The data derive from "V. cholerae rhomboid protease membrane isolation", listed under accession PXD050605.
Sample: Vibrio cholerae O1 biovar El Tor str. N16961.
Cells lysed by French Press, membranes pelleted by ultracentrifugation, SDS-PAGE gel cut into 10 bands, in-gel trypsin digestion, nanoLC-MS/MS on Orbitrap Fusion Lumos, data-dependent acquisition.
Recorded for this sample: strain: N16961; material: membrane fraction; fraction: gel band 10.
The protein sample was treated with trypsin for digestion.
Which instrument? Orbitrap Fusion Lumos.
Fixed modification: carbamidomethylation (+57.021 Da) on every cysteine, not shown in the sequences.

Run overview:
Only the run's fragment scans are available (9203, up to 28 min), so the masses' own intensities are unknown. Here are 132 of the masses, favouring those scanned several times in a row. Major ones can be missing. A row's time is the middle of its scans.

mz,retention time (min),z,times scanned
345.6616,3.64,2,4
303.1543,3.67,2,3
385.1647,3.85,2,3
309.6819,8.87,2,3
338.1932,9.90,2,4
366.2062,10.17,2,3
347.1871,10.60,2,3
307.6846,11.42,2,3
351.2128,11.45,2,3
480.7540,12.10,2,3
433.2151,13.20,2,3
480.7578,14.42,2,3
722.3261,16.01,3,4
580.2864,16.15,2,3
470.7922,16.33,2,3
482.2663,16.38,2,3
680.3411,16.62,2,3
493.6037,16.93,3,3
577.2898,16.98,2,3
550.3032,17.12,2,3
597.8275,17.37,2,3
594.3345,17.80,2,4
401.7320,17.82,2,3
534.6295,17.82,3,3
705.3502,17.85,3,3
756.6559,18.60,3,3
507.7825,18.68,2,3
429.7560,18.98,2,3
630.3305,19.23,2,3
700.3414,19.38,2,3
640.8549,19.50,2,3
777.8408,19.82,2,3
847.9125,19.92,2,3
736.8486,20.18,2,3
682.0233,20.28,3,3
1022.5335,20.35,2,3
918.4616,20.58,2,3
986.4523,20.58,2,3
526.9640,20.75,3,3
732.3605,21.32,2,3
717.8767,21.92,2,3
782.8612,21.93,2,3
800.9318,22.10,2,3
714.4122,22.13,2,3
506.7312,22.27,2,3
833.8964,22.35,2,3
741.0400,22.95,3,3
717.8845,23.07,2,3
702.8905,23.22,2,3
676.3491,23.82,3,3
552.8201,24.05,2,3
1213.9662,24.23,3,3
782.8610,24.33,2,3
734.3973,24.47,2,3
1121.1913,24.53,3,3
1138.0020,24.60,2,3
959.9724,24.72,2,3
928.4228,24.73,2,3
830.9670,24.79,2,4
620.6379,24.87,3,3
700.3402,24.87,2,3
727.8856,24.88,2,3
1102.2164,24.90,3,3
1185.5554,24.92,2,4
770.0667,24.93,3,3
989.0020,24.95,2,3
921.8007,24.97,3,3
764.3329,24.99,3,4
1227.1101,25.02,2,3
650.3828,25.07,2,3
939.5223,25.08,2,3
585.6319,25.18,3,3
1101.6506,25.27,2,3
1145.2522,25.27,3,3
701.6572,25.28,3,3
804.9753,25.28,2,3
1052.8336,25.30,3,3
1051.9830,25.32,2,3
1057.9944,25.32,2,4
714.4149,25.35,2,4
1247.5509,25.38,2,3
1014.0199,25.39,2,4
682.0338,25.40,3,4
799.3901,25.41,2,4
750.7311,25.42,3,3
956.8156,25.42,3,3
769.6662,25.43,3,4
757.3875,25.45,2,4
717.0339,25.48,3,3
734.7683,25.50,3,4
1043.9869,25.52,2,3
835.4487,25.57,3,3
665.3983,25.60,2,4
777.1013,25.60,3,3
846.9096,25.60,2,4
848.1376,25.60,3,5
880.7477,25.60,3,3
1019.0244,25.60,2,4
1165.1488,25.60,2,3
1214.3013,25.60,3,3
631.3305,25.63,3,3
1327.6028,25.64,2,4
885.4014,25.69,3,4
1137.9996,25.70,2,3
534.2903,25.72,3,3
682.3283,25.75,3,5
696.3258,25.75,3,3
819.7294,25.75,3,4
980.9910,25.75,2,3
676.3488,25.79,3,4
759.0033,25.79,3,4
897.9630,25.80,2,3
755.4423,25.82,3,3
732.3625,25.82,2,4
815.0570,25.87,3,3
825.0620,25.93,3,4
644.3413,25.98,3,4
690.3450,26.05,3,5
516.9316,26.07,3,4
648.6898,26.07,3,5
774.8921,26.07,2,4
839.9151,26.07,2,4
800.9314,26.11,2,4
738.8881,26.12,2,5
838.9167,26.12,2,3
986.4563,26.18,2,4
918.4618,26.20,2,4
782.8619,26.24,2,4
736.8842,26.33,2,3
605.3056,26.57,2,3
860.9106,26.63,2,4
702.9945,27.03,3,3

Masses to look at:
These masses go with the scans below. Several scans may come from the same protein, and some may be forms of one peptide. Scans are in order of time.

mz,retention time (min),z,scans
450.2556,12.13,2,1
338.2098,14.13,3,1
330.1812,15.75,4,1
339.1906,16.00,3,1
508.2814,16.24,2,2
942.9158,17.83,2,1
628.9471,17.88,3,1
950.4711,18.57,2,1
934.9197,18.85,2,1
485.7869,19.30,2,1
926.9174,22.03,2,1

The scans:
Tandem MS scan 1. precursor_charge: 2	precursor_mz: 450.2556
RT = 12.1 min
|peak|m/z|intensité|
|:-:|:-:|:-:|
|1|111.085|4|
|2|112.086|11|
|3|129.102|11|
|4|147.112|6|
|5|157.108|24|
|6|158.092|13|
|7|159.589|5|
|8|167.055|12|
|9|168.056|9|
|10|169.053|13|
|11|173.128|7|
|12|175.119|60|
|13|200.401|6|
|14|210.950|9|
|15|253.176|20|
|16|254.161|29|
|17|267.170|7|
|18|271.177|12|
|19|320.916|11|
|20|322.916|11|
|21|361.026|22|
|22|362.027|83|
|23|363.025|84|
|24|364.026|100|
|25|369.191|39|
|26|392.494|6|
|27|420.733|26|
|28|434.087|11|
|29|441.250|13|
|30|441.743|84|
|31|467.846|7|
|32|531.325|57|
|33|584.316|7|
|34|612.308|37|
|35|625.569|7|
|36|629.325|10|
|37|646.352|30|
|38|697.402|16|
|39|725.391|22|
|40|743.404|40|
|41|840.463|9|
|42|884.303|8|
Ions assigned:
175.12 → y1
531.33 → y5
646.35 → y6
743.40 → y7
254.16 → b2
369.19 → b3
612.31 → b6
725.39 → b7
157.11 → y1-H2O
158.09 → y1-NH3
271.18 → y2-NH3
629.33 → y6-NH3
584.32 → a6
697.40 → a7
441.25 → precursor-H2O^2
441.74 → precursor-NH3^2
112.09 → imm(R-NH3)
First choice: RPDGSVIR (0.99)

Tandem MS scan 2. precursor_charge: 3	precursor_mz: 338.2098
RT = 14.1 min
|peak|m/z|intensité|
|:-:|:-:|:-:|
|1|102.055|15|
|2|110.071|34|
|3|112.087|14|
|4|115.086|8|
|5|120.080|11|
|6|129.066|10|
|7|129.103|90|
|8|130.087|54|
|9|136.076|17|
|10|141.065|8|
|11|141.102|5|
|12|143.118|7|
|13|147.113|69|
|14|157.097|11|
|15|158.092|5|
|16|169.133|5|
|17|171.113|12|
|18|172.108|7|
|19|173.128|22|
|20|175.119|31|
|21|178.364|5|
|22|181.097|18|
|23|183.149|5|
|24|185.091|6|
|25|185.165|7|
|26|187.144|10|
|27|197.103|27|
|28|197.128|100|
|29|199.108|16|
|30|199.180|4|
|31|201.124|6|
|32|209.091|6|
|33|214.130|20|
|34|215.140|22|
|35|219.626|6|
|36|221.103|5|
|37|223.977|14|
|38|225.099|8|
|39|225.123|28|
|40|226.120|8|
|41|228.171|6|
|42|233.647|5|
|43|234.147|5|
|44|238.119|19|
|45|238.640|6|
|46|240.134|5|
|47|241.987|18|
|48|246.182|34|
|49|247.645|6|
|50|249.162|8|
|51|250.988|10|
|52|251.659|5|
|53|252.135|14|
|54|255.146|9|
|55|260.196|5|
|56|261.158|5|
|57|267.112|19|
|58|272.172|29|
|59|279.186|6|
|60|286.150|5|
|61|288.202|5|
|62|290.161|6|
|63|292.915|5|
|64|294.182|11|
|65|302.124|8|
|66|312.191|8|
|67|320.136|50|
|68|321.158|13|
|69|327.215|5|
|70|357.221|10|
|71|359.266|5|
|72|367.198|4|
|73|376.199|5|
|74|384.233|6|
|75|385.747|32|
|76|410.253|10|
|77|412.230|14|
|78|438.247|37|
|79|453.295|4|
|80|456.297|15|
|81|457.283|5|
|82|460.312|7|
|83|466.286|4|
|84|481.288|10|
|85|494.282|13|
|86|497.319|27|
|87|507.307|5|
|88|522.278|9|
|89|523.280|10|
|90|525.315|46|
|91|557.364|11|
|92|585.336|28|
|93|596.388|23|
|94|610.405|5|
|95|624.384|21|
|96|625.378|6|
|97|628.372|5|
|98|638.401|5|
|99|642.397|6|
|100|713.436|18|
Ions assigned:
175.12 → y1
272.17 → y2
456.30 → y4
585.34 → y5
713.44 → y6
357.22 → y6^2
457.28 → y8^2
201.12 → b2
628.37 → b6
158.09 → y1-NH3
255.15 → y2-NH3
173.13 → a2
102.06 → imm(E)
112.09 → imm(R-NH3)
First choice: VTVKEAIPR (0.90)

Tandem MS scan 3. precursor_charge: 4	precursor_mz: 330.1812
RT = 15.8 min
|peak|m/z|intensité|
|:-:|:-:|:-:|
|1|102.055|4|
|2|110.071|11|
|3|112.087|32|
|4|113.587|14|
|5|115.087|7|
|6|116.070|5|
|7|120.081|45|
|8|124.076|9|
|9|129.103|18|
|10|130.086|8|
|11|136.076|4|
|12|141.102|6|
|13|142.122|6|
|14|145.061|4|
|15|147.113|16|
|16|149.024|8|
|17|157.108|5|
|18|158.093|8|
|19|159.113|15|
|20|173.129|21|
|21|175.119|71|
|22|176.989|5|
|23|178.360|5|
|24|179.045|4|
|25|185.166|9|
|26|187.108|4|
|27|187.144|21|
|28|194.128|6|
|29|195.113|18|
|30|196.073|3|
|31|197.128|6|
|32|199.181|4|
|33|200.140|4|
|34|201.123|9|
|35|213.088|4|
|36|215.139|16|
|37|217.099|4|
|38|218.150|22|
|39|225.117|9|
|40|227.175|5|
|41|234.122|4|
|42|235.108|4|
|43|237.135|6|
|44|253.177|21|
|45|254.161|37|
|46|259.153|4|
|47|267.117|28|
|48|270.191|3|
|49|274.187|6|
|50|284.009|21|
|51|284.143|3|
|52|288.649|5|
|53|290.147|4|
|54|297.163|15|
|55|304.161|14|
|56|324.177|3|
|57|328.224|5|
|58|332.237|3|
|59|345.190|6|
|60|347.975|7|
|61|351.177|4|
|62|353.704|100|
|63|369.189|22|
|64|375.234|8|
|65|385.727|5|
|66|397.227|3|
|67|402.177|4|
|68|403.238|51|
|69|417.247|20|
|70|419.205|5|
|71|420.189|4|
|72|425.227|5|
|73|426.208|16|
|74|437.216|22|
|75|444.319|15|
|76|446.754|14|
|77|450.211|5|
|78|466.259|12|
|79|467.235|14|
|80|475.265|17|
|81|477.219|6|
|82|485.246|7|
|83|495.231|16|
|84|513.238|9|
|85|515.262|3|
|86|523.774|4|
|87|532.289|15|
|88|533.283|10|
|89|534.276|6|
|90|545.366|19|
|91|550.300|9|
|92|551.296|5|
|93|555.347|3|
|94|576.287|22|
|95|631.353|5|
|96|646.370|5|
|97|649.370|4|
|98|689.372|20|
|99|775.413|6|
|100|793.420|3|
Against scan 1, the neutral mass is about 418.20 Da heavier. The peaks in common include that scan's b2, b3 and y1.
Ions assigned:
175.12 → y1
290.15 → y2
437.22 → y3
297.16 → y4^2
353.70 → y5^2
403.24 → y6^2
446.75 → y7^2
475.27 → y8^2
254.16 → b2
369.19 → b3
426.21 → b4
513.24 → b5
157.11 → y1-H2O
158.09 → y1-NH3
419.21 → y3-H2O
420.19 → y3-NH3
576.29 → y4-NH3
288.65 → y4-NH3^2
689.37 → y5-NH3
345.19 → y5-NH3^2
466.26 → y8-H2O^2
523.77 → y9-H2O^2
237.14 → b2-NH3
351.18 → b3-H2O
495.23 → b5-H2O
485.25 → a5
145.06 → int(GS)
159.11 → int(SV-CO)
187.11 → int(SV)
213.09 → int(PD)
270.19 → int(IR)
532.29 → int(IRFD)
112.09 → imm(R-NH3)
120.08 → imm(F)
First choice: RPDGSVIRFDR (0.99)

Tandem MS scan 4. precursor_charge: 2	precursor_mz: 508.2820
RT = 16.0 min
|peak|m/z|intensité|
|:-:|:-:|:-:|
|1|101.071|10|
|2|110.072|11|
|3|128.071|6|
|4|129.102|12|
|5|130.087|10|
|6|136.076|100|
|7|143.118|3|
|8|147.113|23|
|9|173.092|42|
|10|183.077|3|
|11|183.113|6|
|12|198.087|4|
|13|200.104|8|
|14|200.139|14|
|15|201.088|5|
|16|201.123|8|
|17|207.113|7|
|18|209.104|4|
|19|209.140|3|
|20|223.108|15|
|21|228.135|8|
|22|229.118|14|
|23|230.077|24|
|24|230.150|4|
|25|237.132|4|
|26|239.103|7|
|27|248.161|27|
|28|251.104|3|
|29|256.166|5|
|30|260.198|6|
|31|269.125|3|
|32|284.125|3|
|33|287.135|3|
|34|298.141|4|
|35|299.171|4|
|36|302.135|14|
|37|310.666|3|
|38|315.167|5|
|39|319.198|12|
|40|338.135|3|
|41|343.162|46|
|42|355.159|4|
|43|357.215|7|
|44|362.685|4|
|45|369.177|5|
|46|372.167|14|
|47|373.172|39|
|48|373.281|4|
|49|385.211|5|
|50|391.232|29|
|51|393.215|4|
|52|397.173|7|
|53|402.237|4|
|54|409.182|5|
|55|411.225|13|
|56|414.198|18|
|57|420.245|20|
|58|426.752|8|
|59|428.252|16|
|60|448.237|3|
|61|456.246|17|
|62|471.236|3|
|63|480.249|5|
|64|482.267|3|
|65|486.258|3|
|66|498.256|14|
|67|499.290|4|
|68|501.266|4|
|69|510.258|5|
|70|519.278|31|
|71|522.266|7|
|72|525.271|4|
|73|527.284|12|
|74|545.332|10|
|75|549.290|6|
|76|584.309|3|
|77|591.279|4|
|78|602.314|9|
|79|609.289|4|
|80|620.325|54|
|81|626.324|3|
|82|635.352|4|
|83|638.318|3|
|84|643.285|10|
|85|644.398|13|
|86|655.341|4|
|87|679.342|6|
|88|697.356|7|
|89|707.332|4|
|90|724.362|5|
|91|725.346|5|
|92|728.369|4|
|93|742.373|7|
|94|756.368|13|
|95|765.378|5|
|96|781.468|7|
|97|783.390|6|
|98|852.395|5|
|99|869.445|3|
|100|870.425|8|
Ions assigned:
147.11 → y1
260.20 → y2
373.28 → y3
545.33 → y5
644.40 → y6
391.23 → y7^2
426.75 → y8^2
372.17 → b3
471.24 → b4
643.29 → b6
756.37 → b7
869.45 → b8
129.10 → y1-H2O
130.09 → y1-NH3
207.11 → a2
728.37 → a7
385.21 → int(VGDI)
409.18 → int(HVGD)
110.07 → imm(H)
136.08 → imm(Y)
First choice: YAHVGDIIK (0.99)

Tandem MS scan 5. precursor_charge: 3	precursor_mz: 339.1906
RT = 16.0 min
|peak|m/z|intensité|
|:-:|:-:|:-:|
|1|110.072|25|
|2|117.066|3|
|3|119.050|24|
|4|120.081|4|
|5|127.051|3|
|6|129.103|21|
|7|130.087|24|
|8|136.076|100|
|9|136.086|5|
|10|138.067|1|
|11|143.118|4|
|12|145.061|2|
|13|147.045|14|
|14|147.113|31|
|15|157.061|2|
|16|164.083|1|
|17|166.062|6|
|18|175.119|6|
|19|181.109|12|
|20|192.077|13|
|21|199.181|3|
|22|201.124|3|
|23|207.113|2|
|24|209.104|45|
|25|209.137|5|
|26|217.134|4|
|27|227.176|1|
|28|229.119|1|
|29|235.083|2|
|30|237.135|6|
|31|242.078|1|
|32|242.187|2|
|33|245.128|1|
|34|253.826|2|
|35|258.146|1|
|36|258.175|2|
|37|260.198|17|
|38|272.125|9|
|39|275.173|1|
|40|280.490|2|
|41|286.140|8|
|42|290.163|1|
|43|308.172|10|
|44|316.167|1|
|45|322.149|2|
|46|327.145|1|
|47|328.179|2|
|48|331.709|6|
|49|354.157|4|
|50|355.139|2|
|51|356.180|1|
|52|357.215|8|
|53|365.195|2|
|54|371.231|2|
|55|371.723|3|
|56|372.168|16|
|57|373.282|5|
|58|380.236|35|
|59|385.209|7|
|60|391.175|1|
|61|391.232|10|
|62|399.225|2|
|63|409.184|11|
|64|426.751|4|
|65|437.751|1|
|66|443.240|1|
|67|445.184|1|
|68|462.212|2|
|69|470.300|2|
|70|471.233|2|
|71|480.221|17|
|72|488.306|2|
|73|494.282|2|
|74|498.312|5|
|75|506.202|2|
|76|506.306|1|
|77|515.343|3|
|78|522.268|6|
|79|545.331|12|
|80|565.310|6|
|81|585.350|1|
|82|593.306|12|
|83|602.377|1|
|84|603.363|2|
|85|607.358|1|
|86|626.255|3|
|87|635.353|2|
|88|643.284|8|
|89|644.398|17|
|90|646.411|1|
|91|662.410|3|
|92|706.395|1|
The same neutral mass as scan 4, in a different charge state and at about the same time. The peaks in common include that scan's b6, y1, y2, y3, y5, y6, y7^2 and y8^2.
Ions assigned:
147.11 → y1
260.20 → y2
373.28 → y3
488.31 → y4
545.33 → y5
644.40 → y6
391.23 → y7^2
426.75 → y8^2
372.17 → b3
471.23 → b4
643.28 → b6
322.15 → b6^2
129.10 → y1-H2O
130.09 → y1-NH3
242.19 → y2-H2O
470.30 → y4-H2O
354.16 → b3-H2O
207.11 → a2
443.24 → a4
181.11 → int(AH-CO)
199.18 → int(II-CO)
201.12 → int(DI-CO)
209.10 → int(AH)
227.18 → int(II)
229.12 → int(DI)
237.14 → int(HV)
272.13 → int(VGD)
286.14 → int(GDI)
308.17 → int(AHV)
365.20 → int(AHVG)
385.21 → int(VGDI)
399.23 → int(GDII)
409.18 → int(HVGD)
110.07 → imm(H)
136.08 → imm(Y)
First choice: YAHVGDIIK (0.99)

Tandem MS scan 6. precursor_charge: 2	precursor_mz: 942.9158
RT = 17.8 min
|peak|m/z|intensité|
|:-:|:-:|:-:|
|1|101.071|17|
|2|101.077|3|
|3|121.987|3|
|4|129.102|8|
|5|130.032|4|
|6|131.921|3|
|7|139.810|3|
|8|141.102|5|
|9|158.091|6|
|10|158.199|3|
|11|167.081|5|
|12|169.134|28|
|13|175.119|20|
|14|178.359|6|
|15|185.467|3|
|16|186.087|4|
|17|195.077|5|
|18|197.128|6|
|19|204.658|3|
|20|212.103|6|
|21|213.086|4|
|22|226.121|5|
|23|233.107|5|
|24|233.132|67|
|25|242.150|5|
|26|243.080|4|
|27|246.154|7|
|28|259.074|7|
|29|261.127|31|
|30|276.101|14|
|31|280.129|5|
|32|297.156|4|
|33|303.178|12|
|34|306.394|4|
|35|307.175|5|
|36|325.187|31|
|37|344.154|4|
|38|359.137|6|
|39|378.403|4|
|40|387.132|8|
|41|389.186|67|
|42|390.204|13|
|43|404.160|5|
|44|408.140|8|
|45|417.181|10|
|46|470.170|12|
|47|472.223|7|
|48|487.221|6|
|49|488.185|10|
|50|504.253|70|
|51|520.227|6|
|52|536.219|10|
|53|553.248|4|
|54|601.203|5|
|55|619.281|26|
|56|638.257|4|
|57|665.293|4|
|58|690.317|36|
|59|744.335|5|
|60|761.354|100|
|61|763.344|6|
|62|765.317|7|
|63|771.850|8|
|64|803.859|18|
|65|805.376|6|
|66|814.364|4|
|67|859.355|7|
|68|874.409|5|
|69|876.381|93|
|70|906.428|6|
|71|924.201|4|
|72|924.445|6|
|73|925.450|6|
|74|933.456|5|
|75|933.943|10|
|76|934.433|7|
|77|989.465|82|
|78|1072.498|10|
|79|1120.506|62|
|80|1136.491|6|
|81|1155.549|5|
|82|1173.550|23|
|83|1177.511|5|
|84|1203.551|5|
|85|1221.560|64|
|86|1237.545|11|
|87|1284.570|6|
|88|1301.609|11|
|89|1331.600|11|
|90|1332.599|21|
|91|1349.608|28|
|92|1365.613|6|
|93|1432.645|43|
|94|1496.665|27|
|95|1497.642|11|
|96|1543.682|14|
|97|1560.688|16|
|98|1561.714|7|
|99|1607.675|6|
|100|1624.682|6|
Ions assigned:
175.12 → y1
246.15 → y2
303.18 → y3
390.20 → y4
504.25 → y5
619.28 → y6
690.32 → y7
761.35 → y8
876.38 → y9
989.47 → y10
1120.51 → y11
1221.56 → y12
1349.61 → y13
1496.67 → y14
261.13 → b2
389.19 → b3
536.22 → b4
765.32 → b6
158.09 → y1-NH3
487.22 → y5-NH3
744.34 → y8-NH3
859.36 → y9-NH3
1203.55 → y12-H2O
1331.60 → y13-H2O
1332.60 → y13-NH3
1432.65 → y14-CH4SO
1607.68 → y15-NH3
803.86 → y15-H2O^2
197.13 → b2-CH4SO
325.19 → b3-CH4SO
472.22 → b4-CH4SO
1177.51 → b10-H2O
233.13 → a2
242.15 → int(IQ)
276.10 → int(QM[Oxidation])
404.16 → int(QM[Oxidation]Q)
101.07 → imm(Q)
First choice: M[Oxidation]IQM[Oxidation]QTMLDAADNSGAR (0.99)

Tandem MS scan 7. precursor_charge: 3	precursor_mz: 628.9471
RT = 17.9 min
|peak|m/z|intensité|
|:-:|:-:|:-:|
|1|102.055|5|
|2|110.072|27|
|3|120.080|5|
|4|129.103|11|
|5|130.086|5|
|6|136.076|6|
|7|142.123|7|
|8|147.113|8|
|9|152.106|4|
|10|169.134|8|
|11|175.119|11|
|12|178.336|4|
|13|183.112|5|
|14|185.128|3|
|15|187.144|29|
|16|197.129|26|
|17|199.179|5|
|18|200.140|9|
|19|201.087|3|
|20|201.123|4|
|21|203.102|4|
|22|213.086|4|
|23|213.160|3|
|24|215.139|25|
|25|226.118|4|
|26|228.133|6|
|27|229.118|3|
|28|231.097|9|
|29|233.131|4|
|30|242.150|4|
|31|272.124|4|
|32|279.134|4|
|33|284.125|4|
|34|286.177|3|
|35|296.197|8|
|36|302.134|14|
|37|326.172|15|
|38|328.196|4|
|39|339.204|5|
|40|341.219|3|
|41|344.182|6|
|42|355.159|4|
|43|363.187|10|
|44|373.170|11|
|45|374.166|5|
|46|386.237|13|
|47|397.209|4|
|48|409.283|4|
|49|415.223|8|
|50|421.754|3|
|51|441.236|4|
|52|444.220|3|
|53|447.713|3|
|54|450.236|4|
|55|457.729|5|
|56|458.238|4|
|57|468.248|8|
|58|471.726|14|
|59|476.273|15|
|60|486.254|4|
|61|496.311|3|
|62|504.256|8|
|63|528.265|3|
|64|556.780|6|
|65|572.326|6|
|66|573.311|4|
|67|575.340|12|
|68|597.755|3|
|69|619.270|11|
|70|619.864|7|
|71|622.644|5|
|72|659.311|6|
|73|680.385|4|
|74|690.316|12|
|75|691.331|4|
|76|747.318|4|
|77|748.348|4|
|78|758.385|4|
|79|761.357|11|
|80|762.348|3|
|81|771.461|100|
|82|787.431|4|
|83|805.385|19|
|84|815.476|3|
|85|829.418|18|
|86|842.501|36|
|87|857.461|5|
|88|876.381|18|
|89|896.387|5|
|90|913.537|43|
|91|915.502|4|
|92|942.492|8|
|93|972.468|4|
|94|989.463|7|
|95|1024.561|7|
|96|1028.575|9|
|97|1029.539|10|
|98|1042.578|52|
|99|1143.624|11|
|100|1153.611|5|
Ions assigned:
175.12 → y1
504.26 → y5
690.32 → y7
761.36 → y8
876.38 → y9
989.46 → y10
197.13 → b2-CH4SO
747.32 → b6-H2O
233.13 → a2
First choice: M[Oxidation]IQM[Oxidation]QTMLDAADNSGAR (0.40) or MIQM[Oxidation]QTM[Oxidation]LDAADNSGAR (0.40) or M[Oxidation]IQMQTM[Oxidation]LDAADNSGAR (0.10)
Likely co-fragmented peptide: RYAEVADHLGLSQPGDR (3+, m/z 628.65): y4 444.22, y6 659.31, b7 805.39, y8 829.42

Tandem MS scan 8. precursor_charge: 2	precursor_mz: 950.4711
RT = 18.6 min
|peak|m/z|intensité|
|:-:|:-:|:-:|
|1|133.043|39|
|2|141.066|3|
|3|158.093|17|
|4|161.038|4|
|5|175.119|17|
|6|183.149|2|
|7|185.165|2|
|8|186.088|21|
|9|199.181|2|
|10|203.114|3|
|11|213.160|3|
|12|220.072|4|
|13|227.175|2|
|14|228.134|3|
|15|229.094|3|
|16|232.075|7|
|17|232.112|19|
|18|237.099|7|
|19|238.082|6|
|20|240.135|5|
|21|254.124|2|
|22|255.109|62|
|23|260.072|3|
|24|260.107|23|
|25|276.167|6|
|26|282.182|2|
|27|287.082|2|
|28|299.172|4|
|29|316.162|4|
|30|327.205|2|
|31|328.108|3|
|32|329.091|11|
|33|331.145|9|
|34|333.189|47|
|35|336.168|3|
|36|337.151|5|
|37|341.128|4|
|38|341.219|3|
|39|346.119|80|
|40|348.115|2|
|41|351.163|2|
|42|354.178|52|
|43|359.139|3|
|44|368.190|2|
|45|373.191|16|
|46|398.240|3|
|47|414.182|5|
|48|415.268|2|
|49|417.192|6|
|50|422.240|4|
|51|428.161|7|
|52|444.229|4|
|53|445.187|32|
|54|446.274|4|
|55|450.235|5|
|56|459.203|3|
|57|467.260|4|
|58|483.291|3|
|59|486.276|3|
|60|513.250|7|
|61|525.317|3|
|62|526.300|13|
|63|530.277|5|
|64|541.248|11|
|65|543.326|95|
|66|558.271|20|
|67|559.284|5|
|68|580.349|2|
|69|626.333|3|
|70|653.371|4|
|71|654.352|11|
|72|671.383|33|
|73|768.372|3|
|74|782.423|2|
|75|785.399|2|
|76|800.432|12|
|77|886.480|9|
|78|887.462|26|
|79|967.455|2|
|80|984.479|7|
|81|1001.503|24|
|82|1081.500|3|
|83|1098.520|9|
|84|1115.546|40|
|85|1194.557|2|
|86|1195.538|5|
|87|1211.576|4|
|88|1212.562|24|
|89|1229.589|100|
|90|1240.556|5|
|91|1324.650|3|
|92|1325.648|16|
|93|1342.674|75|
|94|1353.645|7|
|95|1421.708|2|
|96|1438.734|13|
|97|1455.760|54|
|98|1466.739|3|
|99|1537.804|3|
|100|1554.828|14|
Ions assigned:
175.12 → y1
276.17 → y2
333.19 → y3
446.27 → y4
543.33 → y5
671.38 → y6
800.43 → y7
887.46 → y8
444.23 → y8^2
1001.50 → y9
1115.55 → y10
1229.59 → y11
1342.67 → y12
1455.76 → y13
1554.83 → y14
186.09 → b2
346.12 → b3
445.19 → b4
558.27 → b5
785.40 → b7
316.16 → y3-NH3
525.32 → y5-H2O
526.30 → y5-NH3
653.37 → y6-H2O
654.35 → y6-NH3
782.42 → y7-H2O
984.48 → y9-NH3
1098.52 → y10-NH3
1211.58 → y11-H2O
1212.56 → y11-NH3
1325.65 → y12-NH3
1438.73 → y13-NH3
1537.80 → y14-NH3
328.11 → b3-H2O
329.09 → b3-NH3
428.16 → b4-NH3
541.25 → b5-NH3
768.37 → b7-NH3
158.09 → a2
417.19 → a4
530.28 → a5
185.17 → int(VL-CO)
199.18 → int(LL-CO)
213.16 → int(VL)
227.18 → int(LL)
228.13 → int(LN)
229.09 → int(NN)
232.08 → int(AC)
232.11 → int(CV-CO)
260.11 → int(CV)
331.15 → int(ACV)
341.22 → int(LLN)
373.19 → int(CVL)
486.28 → int(CVLL)
133.04 → imm(C(cam))
First choice: NACVLLNNNSEQPIGTR (0.99)

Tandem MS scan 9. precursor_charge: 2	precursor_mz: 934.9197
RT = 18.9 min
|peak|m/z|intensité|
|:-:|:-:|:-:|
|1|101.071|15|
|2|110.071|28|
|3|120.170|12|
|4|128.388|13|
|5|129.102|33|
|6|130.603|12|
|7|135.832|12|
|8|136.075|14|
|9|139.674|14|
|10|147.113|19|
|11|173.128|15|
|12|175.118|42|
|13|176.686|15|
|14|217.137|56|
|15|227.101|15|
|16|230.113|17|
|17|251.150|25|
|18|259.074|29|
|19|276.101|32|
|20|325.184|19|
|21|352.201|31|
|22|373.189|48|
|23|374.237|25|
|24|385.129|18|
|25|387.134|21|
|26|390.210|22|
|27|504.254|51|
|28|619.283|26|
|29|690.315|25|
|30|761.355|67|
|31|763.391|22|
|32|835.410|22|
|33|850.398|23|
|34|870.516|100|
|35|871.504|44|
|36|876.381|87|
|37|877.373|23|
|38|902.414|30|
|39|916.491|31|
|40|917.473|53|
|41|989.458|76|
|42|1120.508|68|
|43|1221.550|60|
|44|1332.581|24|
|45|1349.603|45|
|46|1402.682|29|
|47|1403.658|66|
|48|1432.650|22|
Against scan 6, this peptide measures about 15.99 Da lighter. Shared peaks include that scan's y6, y7, y8, y9, y10, y11, y12 and y13. Shifted by that mass: scan 6's b3 to 373.19.
Ions assigned:
175.12 → y1
390.21 → y4
504.25 → y5
619.28 → y6
690.32 → y7
761.36 → y8
876.38 → y9
989.46 → y10
1120.51 → y11
1221.55 → y12
1349.60 → y13
373.19 → b3
1332.58 → y13-NH3
1432.65 → y14-CH4SO
217.14 → a2
230.11 → int(QT)
276.10 → int(QM[Oxidation])
101.07 → imm(Q)
First choice: MIQM[Oxidation]QTMLDAADNSGAR (0.99)

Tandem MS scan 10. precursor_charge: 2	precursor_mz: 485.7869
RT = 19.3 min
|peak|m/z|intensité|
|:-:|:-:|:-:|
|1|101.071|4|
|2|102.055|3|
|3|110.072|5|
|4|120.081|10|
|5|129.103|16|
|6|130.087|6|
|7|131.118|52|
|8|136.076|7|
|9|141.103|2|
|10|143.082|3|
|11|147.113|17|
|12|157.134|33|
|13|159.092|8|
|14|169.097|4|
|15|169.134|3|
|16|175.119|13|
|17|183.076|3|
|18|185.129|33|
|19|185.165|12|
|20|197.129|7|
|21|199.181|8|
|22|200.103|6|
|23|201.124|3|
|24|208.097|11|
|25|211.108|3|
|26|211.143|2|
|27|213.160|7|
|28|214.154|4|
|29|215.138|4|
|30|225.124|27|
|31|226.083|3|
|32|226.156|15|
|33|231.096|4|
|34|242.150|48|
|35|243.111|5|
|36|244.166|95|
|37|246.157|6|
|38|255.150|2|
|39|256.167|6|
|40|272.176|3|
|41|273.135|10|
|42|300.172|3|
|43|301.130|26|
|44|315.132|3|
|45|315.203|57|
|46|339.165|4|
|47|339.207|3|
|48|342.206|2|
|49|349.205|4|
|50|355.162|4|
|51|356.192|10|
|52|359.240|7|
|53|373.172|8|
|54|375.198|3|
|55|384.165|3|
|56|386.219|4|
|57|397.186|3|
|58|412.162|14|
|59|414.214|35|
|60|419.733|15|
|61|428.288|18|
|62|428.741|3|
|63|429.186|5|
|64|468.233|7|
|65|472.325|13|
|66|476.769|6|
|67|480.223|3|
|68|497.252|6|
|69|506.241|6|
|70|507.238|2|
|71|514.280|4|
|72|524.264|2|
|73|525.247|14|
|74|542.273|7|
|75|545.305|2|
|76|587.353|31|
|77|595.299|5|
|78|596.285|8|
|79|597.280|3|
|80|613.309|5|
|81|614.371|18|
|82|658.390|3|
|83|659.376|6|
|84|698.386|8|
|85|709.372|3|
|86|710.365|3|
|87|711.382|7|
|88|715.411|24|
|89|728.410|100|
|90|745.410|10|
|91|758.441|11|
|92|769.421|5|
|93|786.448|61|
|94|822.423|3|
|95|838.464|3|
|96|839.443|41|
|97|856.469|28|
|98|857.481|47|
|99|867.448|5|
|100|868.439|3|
Ions assigned:
175.12 → y1
246.16 → y2
359.24 → y3
472.33 → y4
587.35 → y5
715.41 → y6
786.45 → y7
857.48 → y8
185.13 → b2
256.17 → b3
698.39 → y6-NH3
349.21 → y6-H2O^2
769.42 → y7-NH3
157.13 → a2
315.13 → int(AQD)
101.07 → imm(Q)
First choice: LAAQDLLAR (0.99)

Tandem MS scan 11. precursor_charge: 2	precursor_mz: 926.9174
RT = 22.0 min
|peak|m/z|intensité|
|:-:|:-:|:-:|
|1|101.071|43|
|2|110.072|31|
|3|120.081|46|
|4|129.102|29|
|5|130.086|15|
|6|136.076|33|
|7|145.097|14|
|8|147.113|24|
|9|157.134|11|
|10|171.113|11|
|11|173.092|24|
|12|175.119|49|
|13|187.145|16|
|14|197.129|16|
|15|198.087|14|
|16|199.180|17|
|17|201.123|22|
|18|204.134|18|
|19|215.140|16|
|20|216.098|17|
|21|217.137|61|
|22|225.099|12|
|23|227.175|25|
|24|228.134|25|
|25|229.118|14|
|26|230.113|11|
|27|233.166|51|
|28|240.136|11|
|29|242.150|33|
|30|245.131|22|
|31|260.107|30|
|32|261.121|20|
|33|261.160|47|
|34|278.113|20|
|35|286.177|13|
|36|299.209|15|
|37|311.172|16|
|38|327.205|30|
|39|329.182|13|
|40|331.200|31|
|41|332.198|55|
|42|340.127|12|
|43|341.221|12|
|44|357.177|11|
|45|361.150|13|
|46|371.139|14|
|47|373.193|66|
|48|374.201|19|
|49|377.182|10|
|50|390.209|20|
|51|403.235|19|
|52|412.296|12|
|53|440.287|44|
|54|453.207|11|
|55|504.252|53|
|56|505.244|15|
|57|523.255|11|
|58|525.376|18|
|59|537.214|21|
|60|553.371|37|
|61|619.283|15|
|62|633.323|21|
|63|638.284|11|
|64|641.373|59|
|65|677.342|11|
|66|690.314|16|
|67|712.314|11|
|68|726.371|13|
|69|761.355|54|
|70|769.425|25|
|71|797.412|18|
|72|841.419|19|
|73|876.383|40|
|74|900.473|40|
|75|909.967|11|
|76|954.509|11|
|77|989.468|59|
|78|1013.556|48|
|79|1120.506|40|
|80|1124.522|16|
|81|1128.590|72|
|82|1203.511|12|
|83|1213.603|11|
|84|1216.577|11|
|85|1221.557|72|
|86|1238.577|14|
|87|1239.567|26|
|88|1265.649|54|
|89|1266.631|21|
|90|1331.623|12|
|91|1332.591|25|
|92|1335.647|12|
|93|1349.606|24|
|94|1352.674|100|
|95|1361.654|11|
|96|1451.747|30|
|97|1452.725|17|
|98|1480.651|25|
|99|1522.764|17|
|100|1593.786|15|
Compared with scan 9, this peptide measures about 16.00 Da lighter. Recurring here: that scan's y5, y6, y7, y8, y9, y10, y11 and y12.
Ions assigned:
175.12 → y1
390.21 → y4
504.25 → y5
619.28 → y6
690.31 → y7
761.36 → y8
876.38 → y9
989.47 → y10
1120.51 → y11
1221.56 → y12
1480.65 → y14
245.13 → b2
373.19 → b3
1349.61 → b12
1332.59 → y13-NH3
217.14 → a2
198.09 → int(SGA-H2O)
216.10 → int(SGA)
101.07 → imm(Q)
First choice: MIQMQTMLDAADNSGAR (0.99)

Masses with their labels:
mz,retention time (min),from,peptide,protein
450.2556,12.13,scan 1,RPDGSVIR,rplN
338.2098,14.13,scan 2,VTVKEAIPR,rplN
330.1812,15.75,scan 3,RPDGSVIRFDR,rplN
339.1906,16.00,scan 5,YAHVGDIIK,rplN
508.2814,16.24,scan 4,YAHVGDIIK,rplN
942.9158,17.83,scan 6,M[Oxidation]IQM[Oxidation]QTMLDAADNSGAR,rplN
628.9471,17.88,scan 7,M[Oxidation]IQM[Oxidation]QTMLDAADNSGAR (site uncertain),rplN
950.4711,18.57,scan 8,NACVLLNNNSEQPIGTR,rplN
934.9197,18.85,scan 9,MIQM[Oxidation]QTMLDAADNSGAR,rplN
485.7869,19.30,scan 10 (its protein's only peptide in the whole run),LAAQDLLAR,gpsA (rests on one peptide)
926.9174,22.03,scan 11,MIQMQTMLDAADNSGAR,rplN

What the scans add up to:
- Scans 1, 2, 3, 4, 5, 6, 7, 8, 9 and 11: 6 peptides of Large ribosomal subunit protein uL14 (rplN, Q9KNZ4). These scans cover residues 1-17, 32-49 and 71-98 of its 123 residues.